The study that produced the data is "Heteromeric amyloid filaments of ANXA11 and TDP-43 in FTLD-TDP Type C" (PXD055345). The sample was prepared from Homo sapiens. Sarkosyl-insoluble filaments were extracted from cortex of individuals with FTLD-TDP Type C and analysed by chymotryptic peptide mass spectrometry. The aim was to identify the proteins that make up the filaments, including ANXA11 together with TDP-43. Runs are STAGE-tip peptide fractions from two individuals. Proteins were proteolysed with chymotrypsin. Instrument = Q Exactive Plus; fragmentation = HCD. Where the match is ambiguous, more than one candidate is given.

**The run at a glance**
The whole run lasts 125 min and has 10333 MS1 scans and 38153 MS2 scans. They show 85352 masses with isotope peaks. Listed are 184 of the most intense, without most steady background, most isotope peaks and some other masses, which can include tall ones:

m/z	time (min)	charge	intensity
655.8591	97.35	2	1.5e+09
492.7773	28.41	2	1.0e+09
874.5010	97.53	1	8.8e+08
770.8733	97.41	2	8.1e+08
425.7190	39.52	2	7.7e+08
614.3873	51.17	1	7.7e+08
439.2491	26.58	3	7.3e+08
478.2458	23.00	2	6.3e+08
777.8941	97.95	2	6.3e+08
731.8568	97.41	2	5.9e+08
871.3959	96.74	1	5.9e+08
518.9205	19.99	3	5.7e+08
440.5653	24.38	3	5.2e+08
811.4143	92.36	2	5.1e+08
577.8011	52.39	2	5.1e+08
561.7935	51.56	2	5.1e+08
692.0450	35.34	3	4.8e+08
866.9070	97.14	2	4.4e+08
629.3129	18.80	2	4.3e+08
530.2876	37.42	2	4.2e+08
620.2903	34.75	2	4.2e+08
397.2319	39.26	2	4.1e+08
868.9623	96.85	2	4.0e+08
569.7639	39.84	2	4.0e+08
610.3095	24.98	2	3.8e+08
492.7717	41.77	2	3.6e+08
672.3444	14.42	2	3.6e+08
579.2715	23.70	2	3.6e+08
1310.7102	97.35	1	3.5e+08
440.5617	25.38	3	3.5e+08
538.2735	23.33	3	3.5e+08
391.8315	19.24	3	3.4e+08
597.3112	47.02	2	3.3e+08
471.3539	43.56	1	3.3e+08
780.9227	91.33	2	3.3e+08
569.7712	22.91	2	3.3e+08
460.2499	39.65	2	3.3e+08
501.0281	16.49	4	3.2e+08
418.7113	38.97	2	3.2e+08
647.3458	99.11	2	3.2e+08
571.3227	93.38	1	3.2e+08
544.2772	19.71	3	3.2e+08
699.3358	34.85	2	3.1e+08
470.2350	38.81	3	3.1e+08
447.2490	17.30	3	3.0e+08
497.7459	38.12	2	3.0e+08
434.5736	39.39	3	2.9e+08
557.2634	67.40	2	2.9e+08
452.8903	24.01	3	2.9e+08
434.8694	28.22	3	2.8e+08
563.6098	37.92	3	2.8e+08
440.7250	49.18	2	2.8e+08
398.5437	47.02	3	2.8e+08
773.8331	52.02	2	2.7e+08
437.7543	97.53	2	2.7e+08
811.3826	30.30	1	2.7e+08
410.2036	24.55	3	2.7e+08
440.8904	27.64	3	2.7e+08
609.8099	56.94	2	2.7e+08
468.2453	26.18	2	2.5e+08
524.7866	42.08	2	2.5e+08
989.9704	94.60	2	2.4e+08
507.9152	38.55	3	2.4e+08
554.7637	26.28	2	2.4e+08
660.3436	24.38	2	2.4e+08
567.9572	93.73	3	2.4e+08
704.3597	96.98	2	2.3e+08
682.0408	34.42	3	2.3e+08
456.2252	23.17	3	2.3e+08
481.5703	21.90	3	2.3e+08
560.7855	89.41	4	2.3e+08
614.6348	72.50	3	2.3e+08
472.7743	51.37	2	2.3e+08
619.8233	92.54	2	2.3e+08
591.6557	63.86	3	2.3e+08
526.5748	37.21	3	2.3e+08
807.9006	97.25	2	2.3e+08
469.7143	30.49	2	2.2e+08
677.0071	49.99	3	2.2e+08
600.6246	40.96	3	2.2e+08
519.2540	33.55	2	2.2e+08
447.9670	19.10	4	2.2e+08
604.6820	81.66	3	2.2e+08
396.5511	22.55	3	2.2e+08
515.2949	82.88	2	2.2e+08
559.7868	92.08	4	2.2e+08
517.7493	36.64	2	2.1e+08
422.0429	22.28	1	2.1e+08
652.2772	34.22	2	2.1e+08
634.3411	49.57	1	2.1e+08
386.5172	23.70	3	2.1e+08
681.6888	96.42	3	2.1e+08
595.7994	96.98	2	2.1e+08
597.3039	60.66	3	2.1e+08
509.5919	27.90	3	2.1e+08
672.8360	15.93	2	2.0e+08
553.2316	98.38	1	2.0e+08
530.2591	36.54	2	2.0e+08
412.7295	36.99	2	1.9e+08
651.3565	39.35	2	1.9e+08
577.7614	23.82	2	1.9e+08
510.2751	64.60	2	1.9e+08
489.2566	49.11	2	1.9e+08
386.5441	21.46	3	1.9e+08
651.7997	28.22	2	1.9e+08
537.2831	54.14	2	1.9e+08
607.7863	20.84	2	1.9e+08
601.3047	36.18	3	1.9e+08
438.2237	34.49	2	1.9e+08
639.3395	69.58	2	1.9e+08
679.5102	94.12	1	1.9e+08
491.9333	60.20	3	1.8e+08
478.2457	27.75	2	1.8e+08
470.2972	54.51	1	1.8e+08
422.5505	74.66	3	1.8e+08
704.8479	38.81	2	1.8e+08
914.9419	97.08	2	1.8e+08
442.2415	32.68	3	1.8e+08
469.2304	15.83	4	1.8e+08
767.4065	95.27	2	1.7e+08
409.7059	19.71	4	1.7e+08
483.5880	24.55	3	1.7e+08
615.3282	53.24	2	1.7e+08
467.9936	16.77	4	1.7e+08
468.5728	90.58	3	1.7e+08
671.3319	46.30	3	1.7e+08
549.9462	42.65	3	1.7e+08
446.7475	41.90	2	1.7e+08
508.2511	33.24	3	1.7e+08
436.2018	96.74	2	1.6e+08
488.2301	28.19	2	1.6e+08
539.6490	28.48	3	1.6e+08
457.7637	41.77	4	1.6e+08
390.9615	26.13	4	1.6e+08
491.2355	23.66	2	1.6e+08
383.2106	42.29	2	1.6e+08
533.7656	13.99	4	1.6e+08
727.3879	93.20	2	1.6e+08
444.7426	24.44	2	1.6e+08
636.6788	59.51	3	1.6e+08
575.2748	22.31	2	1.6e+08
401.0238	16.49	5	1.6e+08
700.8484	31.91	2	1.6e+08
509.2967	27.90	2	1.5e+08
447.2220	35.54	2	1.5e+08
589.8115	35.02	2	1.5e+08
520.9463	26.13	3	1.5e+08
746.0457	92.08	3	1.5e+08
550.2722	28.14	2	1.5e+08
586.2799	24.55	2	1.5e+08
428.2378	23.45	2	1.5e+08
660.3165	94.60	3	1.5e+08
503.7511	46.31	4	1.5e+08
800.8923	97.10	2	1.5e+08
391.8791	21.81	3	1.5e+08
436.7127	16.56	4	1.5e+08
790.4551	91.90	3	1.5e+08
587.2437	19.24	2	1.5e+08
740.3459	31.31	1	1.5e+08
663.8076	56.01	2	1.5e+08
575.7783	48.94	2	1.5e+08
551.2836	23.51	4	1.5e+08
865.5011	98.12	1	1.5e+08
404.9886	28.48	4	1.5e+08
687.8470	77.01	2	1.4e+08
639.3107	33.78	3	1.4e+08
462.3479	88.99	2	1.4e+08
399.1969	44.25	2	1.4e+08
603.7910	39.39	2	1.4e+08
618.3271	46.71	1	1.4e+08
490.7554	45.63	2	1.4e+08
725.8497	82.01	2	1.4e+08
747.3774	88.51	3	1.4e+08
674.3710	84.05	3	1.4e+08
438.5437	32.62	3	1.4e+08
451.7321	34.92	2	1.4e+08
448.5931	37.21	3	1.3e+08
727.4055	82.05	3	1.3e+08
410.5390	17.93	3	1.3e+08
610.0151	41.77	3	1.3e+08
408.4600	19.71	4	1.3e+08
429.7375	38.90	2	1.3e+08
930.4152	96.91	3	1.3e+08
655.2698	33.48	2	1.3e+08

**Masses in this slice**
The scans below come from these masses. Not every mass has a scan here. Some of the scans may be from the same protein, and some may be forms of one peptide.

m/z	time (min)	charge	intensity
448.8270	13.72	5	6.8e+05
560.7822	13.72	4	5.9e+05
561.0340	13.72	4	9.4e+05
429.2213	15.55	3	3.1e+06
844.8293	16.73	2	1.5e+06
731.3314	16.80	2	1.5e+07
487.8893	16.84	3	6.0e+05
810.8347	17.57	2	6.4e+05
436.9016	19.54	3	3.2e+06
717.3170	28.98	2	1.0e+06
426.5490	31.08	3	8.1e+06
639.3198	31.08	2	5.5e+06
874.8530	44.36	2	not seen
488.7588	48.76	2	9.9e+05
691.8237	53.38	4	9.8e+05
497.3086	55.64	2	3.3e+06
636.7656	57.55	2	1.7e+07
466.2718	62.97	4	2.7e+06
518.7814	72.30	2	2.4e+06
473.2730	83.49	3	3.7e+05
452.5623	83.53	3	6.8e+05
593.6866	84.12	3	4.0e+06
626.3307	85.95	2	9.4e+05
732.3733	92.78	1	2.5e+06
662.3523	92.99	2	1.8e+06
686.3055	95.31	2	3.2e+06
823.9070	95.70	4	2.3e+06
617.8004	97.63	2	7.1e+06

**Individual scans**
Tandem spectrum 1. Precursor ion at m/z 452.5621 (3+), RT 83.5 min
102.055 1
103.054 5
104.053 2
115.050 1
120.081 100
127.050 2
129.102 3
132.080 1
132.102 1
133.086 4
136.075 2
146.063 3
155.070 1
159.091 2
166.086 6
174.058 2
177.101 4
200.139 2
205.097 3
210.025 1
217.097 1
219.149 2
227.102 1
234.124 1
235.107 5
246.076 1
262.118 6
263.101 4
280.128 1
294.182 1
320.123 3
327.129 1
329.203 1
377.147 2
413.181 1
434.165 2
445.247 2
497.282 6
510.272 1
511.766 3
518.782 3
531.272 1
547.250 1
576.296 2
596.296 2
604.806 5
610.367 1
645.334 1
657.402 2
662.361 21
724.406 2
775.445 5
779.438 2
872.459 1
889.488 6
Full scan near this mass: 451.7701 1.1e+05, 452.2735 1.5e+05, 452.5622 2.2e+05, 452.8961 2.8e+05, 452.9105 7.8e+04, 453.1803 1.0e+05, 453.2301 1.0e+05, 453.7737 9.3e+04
Fragment assignments: 166.086 y1 +F; 294.182 y2 +K; 662.361 y5 +PRD; 775.445 y6 +L; 889.488 y7 +N; 445.247 y7^2; 518.782 y8^2 +F; 576.296 y9^2 +D; 604.806 y10^2 +G; 205.097 b2 +FG; 320.123 b3 +D; 645.334 y5-NH3; 872.459 y7-NH3; 510.272 y8-NH3^2; 596.296 y10-NH3^2; 177.101 a2; 234.124 int(FN-CO); 235.107 int(DF-CO); 262.118 int(FN); 263.101 int(DF); 377.147 int(DFN); 434.165 int(GDFN); 497.282 int(PRDK); 120.081 imm(F)
Peptide: FGDFNLPRDKF (prob. 0.99)
Source protein: Lupus La protein (SSB, P05455)

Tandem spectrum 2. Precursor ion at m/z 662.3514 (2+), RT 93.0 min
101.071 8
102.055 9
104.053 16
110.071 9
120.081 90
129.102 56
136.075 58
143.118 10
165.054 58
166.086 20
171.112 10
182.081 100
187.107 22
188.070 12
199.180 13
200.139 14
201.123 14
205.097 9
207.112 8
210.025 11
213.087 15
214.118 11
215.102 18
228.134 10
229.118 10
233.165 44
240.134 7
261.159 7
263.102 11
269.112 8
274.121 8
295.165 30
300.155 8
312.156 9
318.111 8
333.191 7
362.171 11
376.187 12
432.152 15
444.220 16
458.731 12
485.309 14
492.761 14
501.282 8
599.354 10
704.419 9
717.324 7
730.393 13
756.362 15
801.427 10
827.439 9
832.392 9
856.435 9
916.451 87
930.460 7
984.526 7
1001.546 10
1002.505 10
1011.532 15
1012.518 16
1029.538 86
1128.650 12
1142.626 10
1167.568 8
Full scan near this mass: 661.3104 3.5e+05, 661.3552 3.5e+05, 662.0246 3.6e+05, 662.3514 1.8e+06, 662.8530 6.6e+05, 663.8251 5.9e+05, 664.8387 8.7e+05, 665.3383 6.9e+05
Fragment assignments: 182.081 y1 +Y; 295.165 y2 +I; 200.139 b2 +AK; 485.309 b5 +SVV; 599.354 b6 +N; 730.393 b7 +M; 801.427 b8 +A; 916.451 b9 +D; 458.731 b9^2; 1029.538 b10 +L; 1142.626 b11 +I; 1011.532 b10-H2O; 1012.518 b10-NH3; 1001.546 a10; 187.107 int(SV); 201.123 int(DL-CO); 214.118 int(VN); 229.118 int(DL); 300.155 int(ADL); 318.111 int(MAD); 432.152 int(NMAD); 104.053 imm(M); 136.075 imm(Y)
Peptide: AKSVVNMADLIY (prob. 0.99)
Source protein: Disintegrin and metalloproteinase domain-containing protein 22 (ADAM22, Q9P0K1)

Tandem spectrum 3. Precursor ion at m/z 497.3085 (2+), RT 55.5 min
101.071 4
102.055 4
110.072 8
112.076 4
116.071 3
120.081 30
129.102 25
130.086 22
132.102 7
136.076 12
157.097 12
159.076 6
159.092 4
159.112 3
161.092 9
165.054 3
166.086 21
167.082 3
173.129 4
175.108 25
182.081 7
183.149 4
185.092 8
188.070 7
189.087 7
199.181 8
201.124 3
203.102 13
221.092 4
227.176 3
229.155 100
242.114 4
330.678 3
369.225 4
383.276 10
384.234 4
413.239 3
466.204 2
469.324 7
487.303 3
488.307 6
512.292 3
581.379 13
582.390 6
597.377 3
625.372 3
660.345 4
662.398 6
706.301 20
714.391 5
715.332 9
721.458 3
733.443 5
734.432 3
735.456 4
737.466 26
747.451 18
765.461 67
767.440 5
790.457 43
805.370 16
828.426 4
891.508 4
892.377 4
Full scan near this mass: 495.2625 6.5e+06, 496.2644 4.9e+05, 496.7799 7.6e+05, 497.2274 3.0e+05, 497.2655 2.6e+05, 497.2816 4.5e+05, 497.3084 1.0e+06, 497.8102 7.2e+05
Fragment assignments: 132.102 y1 +L; 229.155 y2 +P; 413.239 y4 +PS; 767.440 y7 +RPT; 227.176 b2 +II; 383.276 b3 +R; 581.379 b5 +PT; 765.461 b7 +PS; 747.451 b7-H2O; 199.181 a2; 737.466 a7; 488.307 precursor-H2O^2
Peptide: IIRPTPSPL (prob. 0.90)
Source protein: Diacylglycerol kinase zeta (DGKZ, Q13574)
Likely interfering peptide: TTGAVRQIF, 2+, precursor 496.78. Ions: 166.086 y1; 203.102 b2; 662.398 y5; 714.391 b7; 790.457 y7; 891.508 y8

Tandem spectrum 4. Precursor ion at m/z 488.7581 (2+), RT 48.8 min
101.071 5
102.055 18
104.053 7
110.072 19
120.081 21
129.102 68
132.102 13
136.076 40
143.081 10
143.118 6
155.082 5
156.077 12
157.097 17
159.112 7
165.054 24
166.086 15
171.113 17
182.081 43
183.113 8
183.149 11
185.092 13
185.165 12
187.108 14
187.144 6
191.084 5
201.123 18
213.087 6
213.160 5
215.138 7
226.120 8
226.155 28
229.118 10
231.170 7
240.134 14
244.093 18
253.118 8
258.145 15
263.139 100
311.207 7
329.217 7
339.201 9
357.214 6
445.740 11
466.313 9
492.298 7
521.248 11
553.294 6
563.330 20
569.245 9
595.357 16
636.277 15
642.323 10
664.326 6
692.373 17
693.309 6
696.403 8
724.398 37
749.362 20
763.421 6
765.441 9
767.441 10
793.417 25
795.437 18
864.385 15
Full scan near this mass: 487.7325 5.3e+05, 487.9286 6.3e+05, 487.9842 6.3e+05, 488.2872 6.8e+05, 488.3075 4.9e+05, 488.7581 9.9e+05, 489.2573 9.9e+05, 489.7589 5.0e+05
Fragment assignments: 182.081 y1 +Y; 253.118 y2 +A; 466.313 b4; 595.357 b5 +E; 724.398 b6 +E; 795.437 b7 +A; 696.403 a6; 767.441 a7; 102.055 imm(E); 136.076 imm(Y)
Peptide: RLPVEEAY (prob. 0.95)
Source protein: Desmoplakin (DSP, P15924)

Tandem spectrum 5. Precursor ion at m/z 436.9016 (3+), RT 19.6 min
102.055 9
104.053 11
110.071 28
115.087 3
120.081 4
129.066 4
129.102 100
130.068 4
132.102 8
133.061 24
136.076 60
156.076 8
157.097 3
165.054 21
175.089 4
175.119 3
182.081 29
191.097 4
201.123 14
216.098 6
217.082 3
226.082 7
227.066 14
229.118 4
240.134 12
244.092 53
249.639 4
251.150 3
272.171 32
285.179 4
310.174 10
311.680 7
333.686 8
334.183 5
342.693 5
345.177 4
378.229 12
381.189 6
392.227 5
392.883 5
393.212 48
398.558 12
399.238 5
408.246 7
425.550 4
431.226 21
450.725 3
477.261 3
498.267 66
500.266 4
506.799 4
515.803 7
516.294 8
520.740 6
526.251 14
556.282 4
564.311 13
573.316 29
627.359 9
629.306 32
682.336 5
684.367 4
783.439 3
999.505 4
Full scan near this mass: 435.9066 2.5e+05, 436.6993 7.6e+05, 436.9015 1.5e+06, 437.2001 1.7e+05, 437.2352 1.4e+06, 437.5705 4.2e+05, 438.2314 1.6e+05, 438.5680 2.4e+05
Fragment assignments: 182.081 y1 +Y; 310.174 y2 +K; 526.251 y4 +SE; 682.336 y6 +GV; 398.558 y10^3; 229.118 b2 +DL; 627.359 b5 +RNK; 684.367 b6 +G; 342.693 b6^2; 783.439 b7 +V; 392.227 b7^2; 999.505 b9 +SE; 500.266 b9^2; 564.311 b10^2 +K; 333.686 b6-H2O^2; 334.183 b6-NH3^2; 201.123 a2; 431.226 precursor-NH3^3; 345.177 int(SEK); 102.055 imm(E); 136.076 imm(Y)
Peptide: DLRNKGVSEKY (prob. 0.99)
Source protein: Vacuolar protein sorting-associated protein 45 (VPS45, Q9NRW7)

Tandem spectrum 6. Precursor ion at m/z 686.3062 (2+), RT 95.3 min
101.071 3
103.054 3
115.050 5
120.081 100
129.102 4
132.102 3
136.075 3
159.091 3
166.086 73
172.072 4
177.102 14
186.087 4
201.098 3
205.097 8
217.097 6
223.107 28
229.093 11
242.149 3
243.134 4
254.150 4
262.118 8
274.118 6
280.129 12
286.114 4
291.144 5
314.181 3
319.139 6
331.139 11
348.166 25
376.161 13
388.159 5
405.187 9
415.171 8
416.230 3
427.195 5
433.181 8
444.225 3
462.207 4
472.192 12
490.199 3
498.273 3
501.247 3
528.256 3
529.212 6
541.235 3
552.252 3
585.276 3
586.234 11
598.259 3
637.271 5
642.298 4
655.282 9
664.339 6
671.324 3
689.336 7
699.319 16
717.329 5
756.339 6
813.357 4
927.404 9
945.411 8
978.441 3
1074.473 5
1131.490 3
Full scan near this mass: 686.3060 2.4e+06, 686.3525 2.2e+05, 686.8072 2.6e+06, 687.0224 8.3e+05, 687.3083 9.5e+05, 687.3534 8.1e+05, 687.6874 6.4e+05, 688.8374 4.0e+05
Fragment assignments: 166.086 y1 +F; 223.107 y2 +G; 280.129 y3 +G; 427.195 y4 +F; 541.235 y6 +GG; 598.259 y7 +G; 655.282 y8 +G; 115.050 b2 +GG; 172.072 b3 +G; 229.093 b4 +G; 376.161 b5 +F; 433.181 b6 +G; 490.199 b7 +G; 717.329 b10 +GGI; 945.411 b14; 205.097 y2-H2O; 262.118 y3-H2O; 415.171 b6-H2O; 472.192 b7-H2O; 529.212 b8-H2O; 586.234 b9-H2O; 699.319 b10-H2O; 756.339 b11-H2O; 813.357 b12-H2O; 927.404 b14-H2O; 1074.473 b15-H2O; 1131.490 b16-H2O; 201.098 a4; 348.166 a5; 405.187 a6; 462.207 a7; 689.336 a10; 319.139 int(GGGF); 120.081 imm(F)
Peptide: GGGGFGGGGIGGGGFGGF (prob. 0.99)
Source protein: Keratin, type II cytoskeletal 1 (KRT1, P04264) (or a close relative), a common contaminant

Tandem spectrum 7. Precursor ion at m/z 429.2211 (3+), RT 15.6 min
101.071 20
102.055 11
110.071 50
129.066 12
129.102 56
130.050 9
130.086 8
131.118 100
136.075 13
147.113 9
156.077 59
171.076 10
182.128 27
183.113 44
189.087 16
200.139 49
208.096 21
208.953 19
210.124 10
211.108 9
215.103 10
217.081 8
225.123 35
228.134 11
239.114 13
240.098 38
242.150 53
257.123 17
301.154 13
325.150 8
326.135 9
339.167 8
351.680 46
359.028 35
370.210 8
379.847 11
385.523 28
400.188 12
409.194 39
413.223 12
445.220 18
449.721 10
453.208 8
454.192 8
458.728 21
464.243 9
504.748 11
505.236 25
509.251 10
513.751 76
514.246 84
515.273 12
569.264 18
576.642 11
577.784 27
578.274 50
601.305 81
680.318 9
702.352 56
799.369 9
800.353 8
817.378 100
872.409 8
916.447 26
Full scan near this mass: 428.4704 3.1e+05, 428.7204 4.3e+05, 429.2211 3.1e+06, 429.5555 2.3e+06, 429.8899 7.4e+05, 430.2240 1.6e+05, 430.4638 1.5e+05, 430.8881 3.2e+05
Fragment assignments: 156.077 y1 +H; 257.123 y2 +T; 129.066 y2^2; 413.223 y3 +R; 601.305 y5 +ST; 301.154 y5^2; 702.352 y6 +T; 351.680 y6^2; 817.378 y7 +D; 409.194 y7^2; 916.447 y8 +V; 458.728 y8^2; 242.150 b2 +LQ; 370.210 b3 +Q; 515.273 b9^2; 239.114 y2-H2O; 799.369 y7-H2O; 800.353 y7-NH3; 400.188 y7-H2O^2; 449.721 y8-H2O^2; 513.751 y9-H2O^2; 514.246 y9-NH3^2; 577.784 y10-H2O^2; 578.274 y10-NH3^2; 225.123 b2-NH3; 171.076 int(TS-H2O); 189.087 int(TS); 200.139 int(QV-CO); 215.103 int(VD); 217.081 int(DT); 228.134 int(QV); 101.071 imm(Q); 110.071 imm(H)
Peptide: LQQVDTSTRTH (prob. 0.99)
Source protein: Keratin, type II cytoskeletal 1 (KRT1, P04264) (or a close relative), a common contaminant

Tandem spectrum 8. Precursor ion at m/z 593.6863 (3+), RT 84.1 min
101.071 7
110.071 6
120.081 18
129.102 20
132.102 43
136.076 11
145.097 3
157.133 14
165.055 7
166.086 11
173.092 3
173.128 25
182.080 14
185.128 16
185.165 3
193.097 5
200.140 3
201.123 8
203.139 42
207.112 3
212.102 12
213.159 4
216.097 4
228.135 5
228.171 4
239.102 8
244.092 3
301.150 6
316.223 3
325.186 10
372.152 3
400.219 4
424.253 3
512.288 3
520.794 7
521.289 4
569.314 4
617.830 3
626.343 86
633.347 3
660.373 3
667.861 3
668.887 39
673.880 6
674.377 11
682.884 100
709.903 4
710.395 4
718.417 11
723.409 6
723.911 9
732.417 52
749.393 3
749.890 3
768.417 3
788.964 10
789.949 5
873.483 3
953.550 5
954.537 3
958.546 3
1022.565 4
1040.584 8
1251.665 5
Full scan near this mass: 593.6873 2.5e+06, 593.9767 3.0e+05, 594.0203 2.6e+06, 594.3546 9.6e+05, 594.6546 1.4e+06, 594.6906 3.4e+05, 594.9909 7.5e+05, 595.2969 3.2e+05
Fragment assignments: 132.102 y1 +L; 203.139 y2 +A; 316.223 y3 +I; 228.171 b2 +VK; 953.550 b8; 1040.584 b9 +S; 520.794 b9^2; 626.343 b11^2 +PN; 682.884 b12^2 +I; 732.417 b13^2 +V; 788.964 b14^2 +I; 185.128 y2-H2O; 1022.565 b9-H2O; 617.830 b11-NH3^2; 673.880 b12-H2O^2; 674.377 b12-NH3^2; 723.409 b13-H2O^2; 723.911 b13-NH3^2; 185.165 int(IV-CO); 200.140 int(NI-CO); 212.102 int(PN); 213.159 int(IV); 228.135 int(NI); 325.186 int(PNI); 424.253 int(PNIV); 101.071 imm(Q)
Peptide: VKELQRQASPNIVIAL (prob. 0.99)
Source protein: Ras-related protein Rab-5A (RAB5A, P20339) (or a close relative)

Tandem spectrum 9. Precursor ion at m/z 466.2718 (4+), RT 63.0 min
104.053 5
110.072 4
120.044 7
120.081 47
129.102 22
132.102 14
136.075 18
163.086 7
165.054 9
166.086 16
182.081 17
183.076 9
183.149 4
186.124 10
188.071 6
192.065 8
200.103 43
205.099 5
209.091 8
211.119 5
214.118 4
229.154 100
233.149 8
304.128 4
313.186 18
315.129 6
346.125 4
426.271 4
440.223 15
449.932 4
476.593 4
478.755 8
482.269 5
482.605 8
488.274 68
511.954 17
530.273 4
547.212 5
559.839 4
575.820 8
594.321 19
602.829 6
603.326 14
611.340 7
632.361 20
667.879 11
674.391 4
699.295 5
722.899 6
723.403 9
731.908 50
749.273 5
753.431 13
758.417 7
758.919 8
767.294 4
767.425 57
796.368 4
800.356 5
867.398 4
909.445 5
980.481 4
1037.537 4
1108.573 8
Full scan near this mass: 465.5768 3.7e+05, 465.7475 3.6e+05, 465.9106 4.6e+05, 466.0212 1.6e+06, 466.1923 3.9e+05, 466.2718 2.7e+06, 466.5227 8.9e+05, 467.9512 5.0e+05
Fragment assignments: 132.102 y1 +L; 229.154 y2 +P; 200.103 b2 +AQ; 313.186 b3 +I; 426.271 b4 +I; 559.839 b10^2; 674.391 b12^2 +TQ; 449.932 b12^3; 731.908 b13^2 +D; 488.274 b13^3; 767.425 b14^2 +A; 511.954 b14^3; 183.076 b2-NH3; 722.899 b13-H2O^2; 758.417 b14-H2O^2; 758.919 b14-NH3^2; 315.129 int(QDA); 110.072 imm(H); 723.403 b13-H2O^2 iso1
Peptide: AQIIKIGRTHTQDAVPL at M+1 (prob. 0.99)
Source protein: Fumarate hydratase, mitochondrial (FH, P07954)

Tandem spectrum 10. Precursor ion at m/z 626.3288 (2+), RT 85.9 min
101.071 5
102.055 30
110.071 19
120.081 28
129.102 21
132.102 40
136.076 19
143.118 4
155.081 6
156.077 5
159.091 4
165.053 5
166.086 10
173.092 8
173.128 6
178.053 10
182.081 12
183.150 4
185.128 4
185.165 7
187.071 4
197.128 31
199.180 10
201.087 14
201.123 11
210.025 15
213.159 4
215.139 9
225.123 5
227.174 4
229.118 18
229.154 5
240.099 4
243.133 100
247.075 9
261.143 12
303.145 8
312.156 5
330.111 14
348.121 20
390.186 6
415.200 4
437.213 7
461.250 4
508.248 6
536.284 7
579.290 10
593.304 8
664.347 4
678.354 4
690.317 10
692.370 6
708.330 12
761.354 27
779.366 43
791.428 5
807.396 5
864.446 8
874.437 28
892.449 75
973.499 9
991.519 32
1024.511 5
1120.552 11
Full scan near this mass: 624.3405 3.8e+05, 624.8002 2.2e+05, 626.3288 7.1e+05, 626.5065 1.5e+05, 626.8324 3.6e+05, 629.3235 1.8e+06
Fragment assignments: 132.102 y1 +L; 261.143 y2 +E; 201.087 b2 +EA; 593.304 b6; 708.330 b7 +D; 779.366 b8 +A; 390.186 b8^2; 892.449 b9 +L; 991.519 b10 +V; 1120.552 b11 +E; 243.133 y2-H2O; 690.317 b7-H2O; 761.354 b8-H2O; 874.437 b9-H2O; 973.499 b10-H2O; 102.055 a1; 173.092 a2; 185.128 int(AL); 185.165 int(LV-CO); 187.071 int(DA); 201.123 int(VE-CO); 213.159 int(LV); 229.118 int(VE); 437.213 int(HDAL); 110.071 imm(H)
Peptide: EALAAHDALVEL (prob. 0.90)
Source protein: Fumarate hydratase, mitochondrial (FH, P07954)

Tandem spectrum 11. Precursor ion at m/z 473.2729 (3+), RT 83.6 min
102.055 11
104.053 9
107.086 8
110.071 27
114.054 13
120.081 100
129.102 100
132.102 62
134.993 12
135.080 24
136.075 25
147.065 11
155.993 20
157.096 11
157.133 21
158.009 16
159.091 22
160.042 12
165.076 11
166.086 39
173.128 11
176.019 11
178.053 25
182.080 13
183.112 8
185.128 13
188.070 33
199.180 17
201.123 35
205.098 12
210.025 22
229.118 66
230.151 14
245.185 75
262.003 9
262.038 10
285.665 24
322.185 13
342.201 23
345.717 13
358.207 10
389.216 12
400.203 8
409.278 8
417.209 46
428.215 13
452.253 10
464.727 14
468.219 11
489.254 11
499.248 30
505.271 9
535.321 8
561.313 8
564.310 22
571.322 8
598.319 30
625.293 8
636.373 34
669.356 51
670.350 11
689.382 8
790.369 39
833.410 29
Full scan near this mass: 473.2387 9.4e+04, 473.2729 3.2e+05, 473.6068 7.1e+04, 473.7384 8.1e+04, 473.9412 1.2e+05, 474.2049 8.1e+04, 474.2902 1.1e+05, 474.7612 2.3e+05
Fragment assignments: 132.102 y1 +L; 535.321 y4 +KQF; 636.373 y5 +T; 157.096 b3^2 +SPK; 428.215 b4 +D; 499.248 b5 +A; 598.319 b6 +V; 669.356 b7 +A; 389.216 y3-H2O; 561.313 b11-H2O^2; 358.207 int(TKQ); 120.081 imm(F)
Peptide: SPKDAVAITKQFL (prob. 0.99)
Source protein: Vacuolar protein sorting-associated protein 45 (VPS45, Q9NRW7)

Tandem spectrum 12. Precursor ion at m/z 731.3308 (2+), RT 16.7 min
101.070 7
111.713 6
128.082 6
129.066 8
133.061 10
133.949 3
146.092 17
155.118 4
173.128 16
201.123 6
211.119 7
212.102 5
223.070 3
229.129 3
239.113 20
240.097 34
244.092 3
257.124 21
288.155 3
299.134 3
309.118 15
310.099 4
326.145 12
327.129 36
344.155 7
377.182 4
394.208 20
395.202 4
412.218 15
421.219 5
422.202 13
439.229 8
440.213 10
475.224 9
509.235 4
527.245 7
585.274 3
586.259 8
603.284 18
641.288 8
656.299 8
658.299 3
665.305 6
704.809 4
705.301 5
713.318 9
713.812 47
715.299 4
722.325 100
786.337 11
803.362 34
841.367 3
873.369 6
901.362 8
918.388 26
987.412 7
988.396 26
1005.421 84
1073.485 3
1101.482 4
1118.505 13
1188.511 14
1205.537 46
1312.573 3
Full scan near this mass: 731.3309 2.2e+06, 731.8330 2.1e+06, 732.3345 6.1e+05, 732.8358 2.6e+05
Fragment assignments: 133.061 y1 +N; 475.224 y4 +RGE; 603.284 y5 +Q; 803.362 y7 +AE; 918.388 y8 +D; 1005.421 y9 +S; 1118.505 y10 +I; 1205.537 y11 +S; 257.124 b2 +QQ; 344.155 b3 +S; 665.305 b12^2; 244.092 y2-H2O; 585.274 y5-H2O; 586.259 y5-NH3; 715.299 y6-NH3; 786.337 y7-NH3; 901.362 y8-NH3; 987.412 y9-H2O; 988.396 y9-NH3; 1101.482 y10-NH3; 1188.511 y11-NH3; 658.299 y12-H2O^2; 239.113 b2-H2O; 240.097 b2-NH3; 326.145 b3-H2O; 327.129 b3-NH3; 439.229 b4-H2O; 440.213 b4-NH3; 527.245 b5-NH3; 641.288 b6-H2O; 841.367 b8-H2O; 1312.573 b12-NH3; 656.299 b12-H2O^2; 101.070 a1; 229.129 a2; 722.325 precursor-H2O^2; 173.128 int(SI-CO); 201.123 int(SI); 288.155 int(SIS)
Peptide: QQSISDAEQRGEN (prob. 0.99)
Source protein: Keratin, type II cytoskeletal 1 (KRT1, P04264) (or a close relative), a common contaminant

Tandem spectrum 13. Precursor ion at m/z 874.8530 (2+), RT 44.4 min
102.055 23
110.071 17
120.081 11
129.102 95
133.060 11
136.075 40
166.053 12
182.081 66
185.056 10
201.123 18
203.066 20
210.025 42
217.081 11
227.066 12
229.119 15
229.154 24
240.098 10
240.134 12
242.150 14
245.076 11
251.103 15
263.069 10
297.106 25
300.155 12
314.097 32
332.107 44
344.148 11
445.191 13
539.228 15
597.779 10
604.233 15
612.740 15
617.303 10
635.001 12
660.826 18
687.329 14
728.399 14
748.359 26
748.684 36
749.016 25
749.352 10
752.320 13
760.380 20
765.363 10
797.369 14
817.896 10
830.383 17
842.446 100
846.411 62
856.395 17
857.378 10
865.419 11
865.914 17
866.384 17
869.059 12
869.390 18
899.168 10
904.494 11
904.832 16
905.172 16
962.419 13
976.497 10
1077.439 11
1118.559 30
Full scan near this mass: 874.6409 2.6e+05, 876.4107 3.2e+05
Fragment assignments: 182.081 y1 +Y; 297.106 y2 +D; 203.066 b2 +DS; 332.107 b3 +E; 445.191 b4 +L; 687.329 b6 +KN; 962.419 b8 +M(ox)Q; 1077.439 b9 +D; 539.228 b9^2; 612.740 b10^2 +M(ox); 185.056 b2-H2O; 314.097 b3-H2O; 604.233 b10-NH3^2; 102.055 imm(E); 136.075 imm(Y)
Peptide: DSELKNM(ox)QDM(ox)VEDY (prob. 0.99)
Source protein: Keratin, type II cytoskeletal 1 (KRT1, P04264) (or a close relative), a common contaminant

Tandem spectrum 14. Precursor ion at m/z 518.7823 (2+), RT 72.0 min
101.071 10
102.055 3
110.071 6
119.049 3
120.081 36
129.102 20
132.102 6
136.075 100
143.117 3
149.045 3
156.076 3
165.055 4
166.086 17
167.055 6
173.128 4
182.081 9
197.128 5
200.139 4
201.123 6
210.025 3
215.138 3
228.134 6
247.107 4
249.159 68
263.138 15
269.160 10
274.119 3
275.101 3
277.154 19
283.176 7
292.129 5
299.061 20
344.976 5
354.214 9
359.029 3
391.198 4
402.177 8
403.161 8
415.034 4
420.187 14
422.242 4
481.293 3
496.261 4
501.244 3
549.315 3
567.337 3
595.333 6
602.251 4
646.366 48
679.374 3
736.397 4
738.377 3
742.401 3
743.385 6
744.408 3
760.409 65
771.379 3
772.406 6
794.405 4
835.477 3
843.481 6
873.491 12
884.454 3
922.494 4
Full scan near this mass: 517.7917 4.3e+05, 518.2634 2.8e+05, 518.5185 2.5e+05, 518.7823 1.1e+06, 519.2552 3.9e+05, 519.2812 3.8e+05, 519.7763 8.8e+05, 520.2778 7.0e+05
Fragment assignments: 166.086 y1 +F; 549.315 y4 +RQV; 646.366 y5 +P; 760.409 y6 +N; 873.491 y7 +L; 277.154 b2 +YL; 391.198 b3 +N; 772.406 b6 +PRQ; 743.385 y6-NH3; 249.159 a2; 200.139 int(LN-CO); 228.134 int(LN); 496.261 int(NPRQ); 101.071 imm(Q); 120.081 imm(F); 136.075 imm(Y)
Peptide: YLNPRQVF (prob. 0.99)
Source protein: Diacylglycerol kinase zeta (DGKZ, Q13574) (or a close relative)

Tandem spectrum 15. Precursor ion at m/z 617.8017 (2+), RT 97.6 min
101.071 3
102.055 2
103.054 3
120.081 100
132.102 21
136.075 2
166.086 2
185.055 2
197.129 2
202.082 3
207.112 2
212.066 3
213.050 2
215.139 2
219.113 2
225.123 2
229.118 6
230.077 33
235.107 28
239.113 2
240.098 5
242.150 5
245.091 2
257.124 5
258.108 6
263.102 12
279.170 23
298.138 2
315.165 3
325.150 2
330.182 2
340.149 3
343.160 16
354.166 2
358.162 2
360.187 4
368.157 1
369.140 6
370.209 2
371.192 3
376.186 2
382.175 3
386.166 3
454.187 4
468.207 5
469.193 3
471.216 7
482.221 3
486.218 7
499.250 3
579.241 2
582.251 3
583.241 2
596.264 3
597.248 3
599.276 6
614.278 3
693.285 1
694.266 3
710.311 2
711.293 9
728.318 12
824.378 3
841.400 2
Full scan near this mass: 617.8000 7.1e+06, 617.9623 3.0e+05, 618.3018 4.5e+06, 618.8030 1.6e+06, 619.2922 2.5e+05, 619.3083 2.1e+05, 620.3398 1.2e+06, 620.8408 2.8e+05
Fragment assignments: 132.102 y1 +L; 279.170 y2 +F; 230.077 b2 +DN; 343.160 b3 +L; 471.216 b4 +Q; 599.276 b5 +Q; 728.318 b6 +E; 841.400 b7 +I; 376.186 y3-H2O; 212.066 b2-H2O; 213.050 b2-NH3; 325.150 b3-H2O; 454.187 b4-NH3; 582.251 b5-NH3; 710.311 b6-H2O; 711.293 b6-NH3; 824.378 b7-NH3; 202.082 a2; 315.165 a3; 229.118 int(ID); 235.107 int(DF-CO); 240.098 int(QE-H2O); 242.150 int(LQ); 257.124 int(QQ); 258.108 int(QE); 263.102 int(DF); 340.149 int(EID-H2O); 358.162 int(EID); 368.157 int(QQE-H2O); 370.209 int(LQQ); 371.192 int(QEI); 386.166 int(QQE); 486.218 int(QEID); 499.250 int(LQQE); 101.071 imm(Q); 102.055 imm(E); 120.081 imm(F)
Peptide: DNLQQEIDFL (prob. 0.99)
Source protein: Keratin, type II cytoskeletal 1 (KRT1, P04264) (or a close relative), a common contaminant

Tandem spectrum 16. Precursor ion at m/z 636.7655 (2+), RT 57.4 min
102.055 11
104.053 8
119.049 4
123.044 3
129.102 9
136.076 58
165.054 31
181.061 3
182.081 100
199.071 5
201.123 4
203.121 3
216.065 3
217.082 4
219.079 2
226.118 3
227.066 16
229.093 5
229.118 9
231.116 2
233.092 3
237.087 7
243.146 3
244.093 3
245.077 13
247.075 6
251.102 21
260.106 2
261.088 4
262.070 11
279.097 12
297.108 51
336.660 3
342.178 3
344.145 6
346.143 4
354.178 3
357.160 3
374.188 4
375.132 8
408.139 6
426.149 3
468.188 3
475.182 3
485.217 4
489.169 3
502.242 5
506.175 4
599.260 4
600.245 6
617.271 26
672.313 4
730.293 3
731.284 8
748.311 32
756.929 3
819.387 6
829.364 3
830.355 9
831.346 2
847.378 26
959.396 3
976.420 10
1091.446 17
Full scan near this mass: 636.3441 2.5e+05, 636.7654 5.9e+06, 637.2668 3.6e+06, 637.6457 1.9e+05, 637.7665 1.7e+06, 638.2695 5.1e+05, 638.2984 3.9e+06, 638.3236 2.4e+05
Fragment assignments: 182.081 y1 +Y; 297.108 y2 +D; 426.149 y3 +E; 243.146 b2 +KN; 374.188 b3 +M; 502.242 b4 +Q; 617.271 b5 +D; 748.311 b6 +M; 847.378 b7 +V; 976.420 b8 +E; 1091.446 b9 +D; 279.097 y2-H2O; 408.139 y3-H2O; 226.118 b2-NH3; 357.160 b3-NH3; 485.217 b4-NH3; 599.260 b5-H2O; 600.245 b5-NH3; 730.293 b6-H2O; 731.284 b6-NH3; 829.364 b7-H2O; 830.355 b7-NH3; 959.396 b8-NH3; 819.387 a7; 201.123 int(VE-CO); 203.121 int(MV-CO); 217.082 int(ED-CO); 219.079 int(DM-CO); 227.066 int(ED-H2O); 229.118 int(VE); 231.116 int(MV); 244.093 int(QD); 245.077 int(ED); 247.075 int(DM); 260.106 int(MQ); 344.145 int(VED); 346.143 int(DMV); 375.132 int(MQD); 475.182 int(DMVE); 506.175 int(MQDM); 102.055 imm(E); 104.053 imm(M); 136.076 imm(Y)
Peptide: KNMQDMVEDY (prob. 0.99)
Source protein: Keratin, type II cytoskeletal 1 (KRT1, P04264) (or a close relative), a common contaminant

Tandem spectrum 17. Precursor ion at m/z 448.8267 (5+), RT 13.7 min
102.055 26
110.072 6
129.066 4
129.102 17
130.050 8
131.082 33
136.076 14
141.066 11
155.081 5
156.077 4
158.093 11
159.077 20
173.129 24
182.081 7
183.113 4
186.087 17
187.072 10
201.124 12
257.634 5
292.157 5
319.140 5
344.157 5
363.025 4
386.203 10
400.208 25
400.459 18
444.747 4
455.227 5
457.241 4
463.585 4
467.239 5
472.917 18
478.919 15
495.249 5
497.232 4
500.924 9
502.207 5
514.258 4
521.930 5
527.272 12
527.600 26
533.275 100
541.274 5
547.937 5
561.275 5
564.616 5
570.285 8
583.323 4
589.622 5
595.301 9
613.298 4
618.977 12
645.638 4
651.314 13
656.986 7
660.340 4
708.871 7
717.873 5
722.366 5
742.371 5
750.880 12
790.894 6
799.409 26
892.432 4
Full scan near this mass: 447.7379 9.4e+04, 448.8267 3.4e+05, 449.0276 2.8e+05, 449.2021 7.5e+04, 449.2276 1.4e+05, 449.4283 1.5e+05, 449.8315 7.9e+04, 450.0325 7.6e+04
Fragment assignments: 182.081 y1 +Y; 319.140 y2 +H; 561.275 y4 +KN; 722.366 y11^2; 750.880 y12^2 +G; 500.924 y12^3; 799.409 y13^2 +P; 533.275 y13^3; 892.432 y15^2 +GE; 595.301 y15^3; 618.977 y16^3 +A; 656.986 y17^3 +N; 201.124 b2 +IS; 386.203 b4 +AN; 457.241 b5 +A; 514.258 b6 +G; 742.371 y12-NH3^2; 790.894 y13-NH3^2; 183.113 b2-H2O; 497.232 b6-NH3; 173.129 a2; 129.066 int(AG); 131.082 int(SA-CO); 141.066 int(SA-H2O); 155.081 int(PG); 158.093 int(AN-CO); 159.077 int(SA); 186.087 int(AN); 187.072 int(GE); 344.157 int(SANA); 102.055 imm(E); 110.072 imm(H); 136.076 imm(Y)
Peptide: ISANAGEPGPKRDEEKKNHY (prob. 0.99)
Source protein: Voltage-dependent calcium channel gamma-8 subunit (CACNG8, Q8WXS5)

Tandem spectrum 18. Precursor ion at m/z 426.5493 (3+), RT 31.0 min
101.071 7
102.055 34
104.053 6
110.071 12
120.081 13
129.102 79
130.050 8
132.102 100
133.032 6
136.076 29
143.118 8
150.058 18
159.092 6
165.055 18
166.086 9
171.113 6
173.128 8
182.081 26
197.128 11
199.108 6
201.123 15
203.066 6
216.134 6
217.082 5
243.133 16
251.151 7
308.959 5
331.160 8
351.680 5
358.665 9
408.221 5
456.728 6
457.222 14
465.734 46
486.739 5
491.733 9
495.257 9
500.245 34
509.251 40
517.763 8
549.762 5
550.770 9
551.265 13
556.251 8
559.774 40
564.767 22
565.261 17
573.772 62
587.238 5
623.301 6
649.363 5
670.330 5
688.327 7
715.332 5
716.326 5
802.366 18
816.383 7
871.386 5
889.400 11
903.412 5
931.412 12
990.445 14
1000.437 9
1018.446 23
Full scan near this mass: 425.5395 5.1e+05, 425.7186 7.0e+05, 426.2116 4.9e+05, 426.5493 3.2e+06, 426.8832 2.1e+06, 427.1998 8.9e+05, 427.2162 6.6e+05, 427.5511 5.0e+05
Fragment assignments: 132.102 y1 +L; 216.134 b2 +KS; 331.160 b3 +D; 166.086 b3^2; 351.680 b6^2 +QSR; 408.221 b7^2 +L; 465.734 b8^2 +D; 509.251 b9^2 +S; 573.772 b10^2 +E; 243.133 y2-H2O; 199.108 b2-NH3; 456.728 b8-H2O^2; 457.222 b8-NH3^2; 500.245 b9-H2O^2; 564.767 b10-H2O^2; 565.261 b10-NH3^2; 203.066 int(SD); 217.082 int(SE); 101.071 imm(Q); 102.055 imm(E)
Peptide: KSDQSRLDSEL (prob. 0.99)
Source protein: Keratin, type II cytoskeletal 1 (KRT1, P04264) (or a close relative), a common contaminant

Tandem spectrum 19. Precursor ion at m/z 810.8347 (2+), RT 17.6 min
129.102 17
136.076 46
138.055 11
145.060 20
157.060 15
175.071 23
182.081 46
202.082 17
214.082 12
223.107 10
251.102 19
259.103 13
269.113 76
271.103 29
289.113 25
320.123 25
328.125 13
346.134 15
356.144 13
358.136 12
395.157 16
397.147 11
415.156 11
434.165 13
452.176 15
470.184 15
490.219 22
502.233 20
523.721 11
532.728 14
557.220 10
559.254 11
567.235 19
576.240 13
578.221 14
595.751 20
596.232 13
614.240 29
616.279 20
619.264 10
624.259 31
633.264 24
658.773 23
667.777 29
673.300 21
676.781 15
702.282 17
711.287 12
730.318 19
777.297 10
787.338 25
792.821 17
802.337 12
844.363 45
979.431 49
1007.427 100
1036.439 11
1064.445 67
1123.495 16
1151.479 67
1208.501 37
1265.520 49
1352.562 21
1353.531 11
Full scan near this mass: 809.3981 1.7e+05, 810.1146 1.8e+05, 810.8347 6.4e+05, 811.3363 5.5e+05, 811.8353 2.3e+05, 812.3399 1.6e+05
Fragment assignments: 182.081 y1 +Y; 269.113 y2 +S; 356.144 y3 +S; 470.184 y5 +GG; 557.220 y6 +S; 614.240 y7 +G; 777.297 y8 +Y; 145.060 b2 +SG; 202.082 b3 +G; 259.103 b4 +G; 346.134 b5 +S; 502.233 b6 +R; 559.254 b7 +G; 616.279 b8 +G; 673.300 b9 +G; 730.318 b10 +G; 787.338 b11 +G; 844.363 b12 +G; 1007.427 b13 +Y; 1064.445 b14 +G; 532.728 b14^2; 1151.479 b15 +S; 576.240 b15^2; 1208.501 b16 +G; 1265.520 b17 +G; 633.264 b17^2; 1352.562 b18 +S; 676.781 b18^2; 251.102 y2-H2O; 395.157 y4-H2O; 452.176 y5-H2O; 596.232 y7-H2O; 328.125 b5-H2O; 523.721 b14-H2O^2; 567.235 b15-H2O^2; 595.751 b16-H2O^2; 624.259 b17-H2O^2; 667.777 b18-H2O^2; 711.287 b19-H2O^2; 979.431 a13; 157.060 int(SS-H2O); 175.071 int(SS); 289.113 int(SGGS); 136.076 imm(Y)
Peptide: SGGGSRGGGGGGYGSGGSSY (prob. 0.90)

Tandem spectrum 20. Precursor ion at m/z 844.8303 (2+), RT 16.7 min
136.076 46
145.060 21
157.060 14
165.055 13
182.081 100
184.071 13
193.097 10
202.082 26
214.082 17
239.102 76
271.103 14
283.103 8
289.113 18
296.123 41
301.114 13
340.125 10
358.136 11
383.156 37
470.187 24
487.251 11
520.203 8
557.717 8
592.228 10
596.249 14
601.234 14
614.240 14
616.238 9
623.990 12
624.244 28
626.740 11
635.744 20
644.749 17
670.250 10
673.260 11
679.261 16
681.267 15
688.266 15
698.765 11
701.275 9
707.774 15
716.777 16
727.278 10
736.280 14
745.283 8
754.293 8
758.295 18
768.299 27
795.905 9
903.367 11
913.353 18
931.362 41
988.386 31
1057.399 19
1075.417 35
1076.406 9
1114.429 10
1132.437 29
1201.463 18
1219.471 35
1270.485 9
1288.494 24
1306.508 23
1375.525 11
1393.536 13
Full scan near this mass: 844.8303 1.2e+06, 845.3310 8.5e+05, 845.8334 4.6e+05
Fragment assignments: 182.081 y1 +Y; 239.102 y2 +G; 296.123 y3 +G; 383.156 y4 +S; 470.187 y5 +S; 614.240 y7 +GS; 701.275 y8 +S; 758.295 y9 +G; 145.060 b2 +GS; 202.082 b3 +G; 624.244 b9; 681.267 b10 +G; 768.299 b11 +S; 931.362 b12 +Y; 988.386 b13 +G; 1075.417 b14 +S; 1132.437 b15 +G; 1219.471 b16 +S; 1306.508 b17 +S; 1393.536 b18 +S; 754.293 b20^2 +GG; 184.071 b3-H2O; 913.353 b12-H2O; 1057.399 b14-H2O; 1114.429 b15-H2O; 557.717 b15-H2O^2; 1201.463 b16-H2O; 601.234 b16-H2O^2; 1288.494 b17-H2O; 644.749 b17-H2O^2; 1375.525 b18-H2O; 688.266 b18-H2O^2; 716.777 b19-H2O^2; 745.283 b20-H2O^2; 596.249 a9; 903.367 a12; 289.113 int(GSGS); 136.076 imm(Y)
Peptide: GSGGGGGGHGSYGSGSSSGGY (prob. 0.99)
Source protein: Keratin, type II cytoskeletal 1 (KRT1, P04264) (or a close relative), a common contaminant

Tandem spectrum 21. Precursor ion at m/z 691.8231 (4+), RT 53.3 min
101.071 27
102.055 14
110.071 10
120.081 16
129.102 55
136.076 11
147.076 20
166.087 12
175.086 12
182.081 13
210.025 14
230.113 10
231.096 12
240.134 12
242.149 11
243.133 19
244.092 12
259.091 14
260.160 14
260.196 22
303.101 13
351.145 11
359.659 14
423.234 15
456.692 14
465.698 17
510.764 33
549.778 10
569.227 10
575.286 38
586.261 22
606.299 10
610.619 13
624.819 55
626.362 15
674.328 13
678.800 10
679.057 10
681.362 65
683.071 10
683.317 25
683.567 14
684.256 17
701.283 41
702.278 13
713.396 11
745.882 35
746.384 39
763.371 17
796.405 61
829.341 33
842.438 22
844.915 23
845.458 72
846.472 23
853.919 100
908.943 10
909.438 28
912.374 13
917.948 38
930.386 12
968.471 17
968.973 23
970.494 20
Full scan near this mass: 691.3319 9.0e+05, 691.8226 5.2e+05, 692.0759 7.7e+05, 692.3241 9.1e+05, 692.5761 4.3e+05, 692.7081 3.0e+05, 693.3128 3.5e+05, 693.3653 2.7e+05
Fragment assignments: 166.087 y1 +F; 423.234 y3 +RT; 763.371 y7; 510.764 y9^2 +TR; 575.286 y10^2 +E; 624.819 y11^2 +V; 681.362 y12^2 +L; 745.882 y13^2 +E; 796.405 y14^2 +T; 853.919 y15^2 +D; 917.948 y16^2 +Q; 968.471 y17^2 +T; 586.261 b5; 701.283 b6 +D; 351.145 b6^2; 829.341 b7 +Q; 930.386 b8 +T; 465.698 b8^2; 844.915 y15-H2O^2; 908.943 y16-H2O^2; 909.438 y16-NH3^2; 569.227 b5-NH3; 684.256 b6-NH3; 912.374 b8-H2O; 456.692 b8-H2O^2; 101.071 a1; 230.113 int(QT); 231.096 int(TE); 243.133 int(EL); 244.092 int(DQ); 102.055 imm(E); 120.081 imm(F); 746.384 y13^2 iso1; 968.973 y17^2 iso1
Peptide: QRDGEDQTQDTELVETRPAGDRTF (prob. 0.99)
Source protein: HLA class I histocompatibility antigen, B alpha chain (HLA-B, P01889)

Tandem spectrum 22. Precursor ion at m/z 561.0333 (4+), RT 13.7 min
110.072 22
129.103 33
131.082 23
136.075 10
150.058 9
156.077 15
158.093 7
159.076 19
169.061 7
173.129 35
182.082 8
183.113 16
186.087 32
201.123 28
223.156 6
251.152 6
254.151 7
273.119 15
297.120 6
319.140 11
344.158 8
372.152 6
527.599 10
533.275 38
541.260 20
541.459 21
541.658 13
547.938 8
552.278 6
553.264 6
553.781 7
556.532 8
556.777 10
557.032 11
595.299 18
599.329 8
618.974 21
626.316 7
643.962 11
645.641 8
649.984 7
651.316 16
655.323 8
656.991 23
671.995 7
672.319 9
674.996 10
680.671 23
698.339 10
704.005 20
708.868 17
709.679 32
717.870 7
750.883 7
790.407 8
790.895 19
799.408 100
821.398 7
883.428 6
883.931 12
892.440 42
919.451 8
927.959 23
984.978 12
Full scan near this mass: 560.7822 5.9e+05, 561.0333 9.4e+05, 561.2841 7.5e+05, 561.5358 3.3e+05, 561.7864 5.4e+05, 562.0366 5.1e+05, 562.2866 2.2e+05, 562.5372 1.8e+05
Fragment assignments: 182.082 y1 +Y; 319.140 y2 +H; 750.883 y12^2; 799.408 y13^2 +P; 533.275 y13^3; 892.440 y15^2 +GE; 595.299 y15^3; 927.959 y16^2 +A; 618.974 y16^3; 984.978 y17^2 +N; 656.991 y17^3; 680.671 y18^3 +A; 709.679 y19^3 +S; 201.123 b2 +IS; 790.407 y13-H2O^2; 790.895 y13-NH3^2; 883.428 y15-H2O^2; 883.931 y15-NH3^2; 919.451 y16-NH3^2; 183.113 b2-H2O; 254.151 b3-H2O; 173.129 a2; 556.532 precursor-NH3^4; 131.082 int(SA-CO); 158.093 int(AN-CO); 159.076 int(SA); 186.087 int(AN); 273.119 int(SAN); 344.158 int(SANA); 372.152 int(NAGE); 110.072 imm(H); 136.075 imm(Y)
Peptide: ISANAGEPGPKRDEEKKNHY at M+1 (prob. 0.90)
Source protein: Voltage-dependent calcium channel gamma-8 subunit (CACNG8, Q8WXS5)

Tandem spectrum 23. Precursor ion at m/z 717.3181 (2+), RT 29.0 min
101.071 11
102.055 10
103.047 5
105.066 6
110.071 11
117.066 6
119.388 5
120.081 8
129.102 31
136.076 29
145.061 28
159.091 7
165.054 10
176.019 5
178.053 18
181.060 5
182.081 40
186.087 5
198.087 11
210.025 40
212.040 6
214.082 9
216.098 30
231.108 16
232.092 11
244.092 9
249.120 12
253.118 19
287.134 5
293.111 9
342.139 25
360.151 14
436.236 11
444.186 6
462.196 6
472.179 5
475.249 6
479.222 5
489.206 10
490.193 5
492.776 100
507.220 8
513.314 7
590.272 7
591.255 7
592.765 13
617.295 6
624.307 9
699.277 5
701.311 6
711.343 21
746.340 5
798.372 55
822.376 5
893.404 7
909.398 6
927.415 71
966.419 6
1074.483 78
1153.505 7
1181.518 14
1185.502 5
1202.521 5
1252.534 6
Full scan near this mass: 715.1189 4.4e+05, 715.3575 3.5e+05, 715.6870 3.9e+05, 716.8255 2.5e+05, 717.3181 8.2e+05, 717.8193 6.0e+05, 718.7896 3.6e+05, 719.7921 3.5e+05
Fragment assignments: 182.081 y1 +Y; 253.118 y2 +A; 624.307 y6; 711.343 y7 +S; 798.372 y8 +S; 927.415 y9 +E; 1074.483 y10 +F; 145.061 b2 +SG; 232.092 b3 +S; 360.151 b4 +Q; 507.220 b5 +F; 966.419 b9; 1181.518 b12 +SGA; 591.255 b12^2; 909.398 y9-H2O; 592.765 y11-H2O^2; 214.082 b3-H2O; 342.139 b4-H2O; 489.206 b5-H2O; 490.193 b5-NH3; 117.066 a2; 479.222 a5; 198.087 int(SQ-H2O); 216.098 int(SQ); 287.134 int(SGAA); 101.071 imm(Q); 102.055 imm(E); 120.081 imm(F); 136.076 imm(Y)
Peptide: SGSQFESSRSGAAY (prob. 0.99)
Source protein: Disintegrin and metalloproteinase domain-containing protein 22 (ADAM22, Q9P0K1)

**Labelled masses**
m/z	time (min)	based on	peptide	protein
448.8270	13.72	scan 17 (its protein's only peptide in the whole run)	ISANAGEPGPKRDEEKKNHY	CACNG8 (rests on one peptide)
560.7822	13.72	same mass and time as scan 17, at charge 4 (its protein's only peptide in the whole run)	ISANAGEPGPKRDEEKKNHY	CACNG8 (rests on one peptide)
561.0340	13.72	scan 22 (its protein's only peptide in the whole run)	ISANAGEPGPKRDEEKKNHY at M+1	CACNG8 (rests on one peptide)
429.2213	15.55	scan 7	LQQVDTSTRTH	KRT1 (or a close relative), a contaminant
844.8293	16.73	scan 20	GSGGGGGGHGSYGSGSSSGGY	KRT1 (or a close relative), a contaminant
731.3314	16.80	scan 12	QQSISDAEQRGEN	KRT1 (or a close relative), a contaminant
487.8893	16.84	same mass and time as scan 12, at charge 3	QQSISDAEQRGEN	KRT1 (or a close relative), a contaminant
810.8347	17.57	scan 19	SGGGSRGGGGGGYGSGGSSY	-
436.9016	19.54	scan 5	DLRNKGVSEKY	VPS45
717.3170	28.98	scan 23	SGSQFESSRSGAAY	ADAM22
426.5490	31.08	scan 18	KSDQSRLDSEL	KRT1 (or a close relative), a contaminant
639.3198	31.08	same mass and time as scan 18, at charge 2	KSDQSRLDSEL	KRT1 (or a close relative), a contaminant
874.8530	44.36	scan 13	DSELKNM(ox)QDM(ox)VEDY	KRT1 (or a close relative), a contaminant
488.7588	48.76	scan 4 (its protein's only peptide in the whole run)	RLPVEEAY	DSP (rests on one peptide)
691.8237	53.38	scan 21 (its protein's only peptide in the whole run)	QRDGEDQTQDTELVETRPAGDRTF	HLA-B (rests on one peptide)
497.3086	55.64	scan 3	IIRPTPSPL	DGKZ
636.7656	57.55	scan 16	KNMQDMVEDY	KRT1 (or a close relative), a contaminant
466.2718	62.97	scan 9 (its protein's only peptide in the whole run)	AQIIKIGRTHTQDAVPL at M+1	FH (rests on one peptide)
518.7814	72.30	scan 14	YLNPRQVF	DGKZ (or a close relative)
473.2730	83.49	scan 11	SPKDAVAITKQFL	VPS45
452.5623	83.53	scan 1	FGDFNLPRDKF	SSB
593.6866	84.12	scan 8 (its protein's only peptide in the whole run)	VKELQRQASPNIVIAL	RAB5A (or a close relative) (rests on one peptide)
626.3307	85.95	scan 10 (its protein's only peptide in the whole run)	EALAAHDALVEL	FH (rests on one peptide)
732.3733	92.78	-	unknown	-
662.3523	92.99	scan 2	AKSVVNMADLIY	ADAM22
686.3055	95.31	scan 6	GGGGFGGGGIGGGGFGGF	KRT1 (or a close relative), a contaminant
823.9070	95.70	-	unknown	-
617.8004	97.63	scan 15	DNLQQEIDFL	KRT1 (or a close relative), a contaminant

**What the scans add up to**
- Scans 2 and 23: 2 peptides of Disintegrin and metalloproteinase domain-containing protein 22 (ADAM22, Q9P0K1). These scans cover residues 266-277 and 331-344 of its 906 residues.
- Scans 3 and 14: 2 peptides of Diacylglycerol kinase zeta (DGKZ, Q13574). These scans cover residues 284-292 and 319-326 of its 928 residues. 1 of the peptides could also come from a close relative.
- Scans 5 and 11: 2 peptides of Vacuolar protein sorting-associated protein 45 (VPS45, Q9NRW7). These scans cover residues 409-419 and 441-453 of its 570 residues.
- Scans 6, 7, 12, 13, 15, 16, 18 and 20: 8 peptides of Keratin, type II cytoskeletal 1 (KRT1, P04264), a common contaminant. These scans cover residues 105-122, 215-225, 246-266, 306-315, 423-435 and 567-587 of its 644 residues.
- Scans 9 and 10: 2 peptides of Fumarate hydratase, mitochondrial (FH, P07954). These scans cover residues 226-242 and 313-324 of its 510 residues.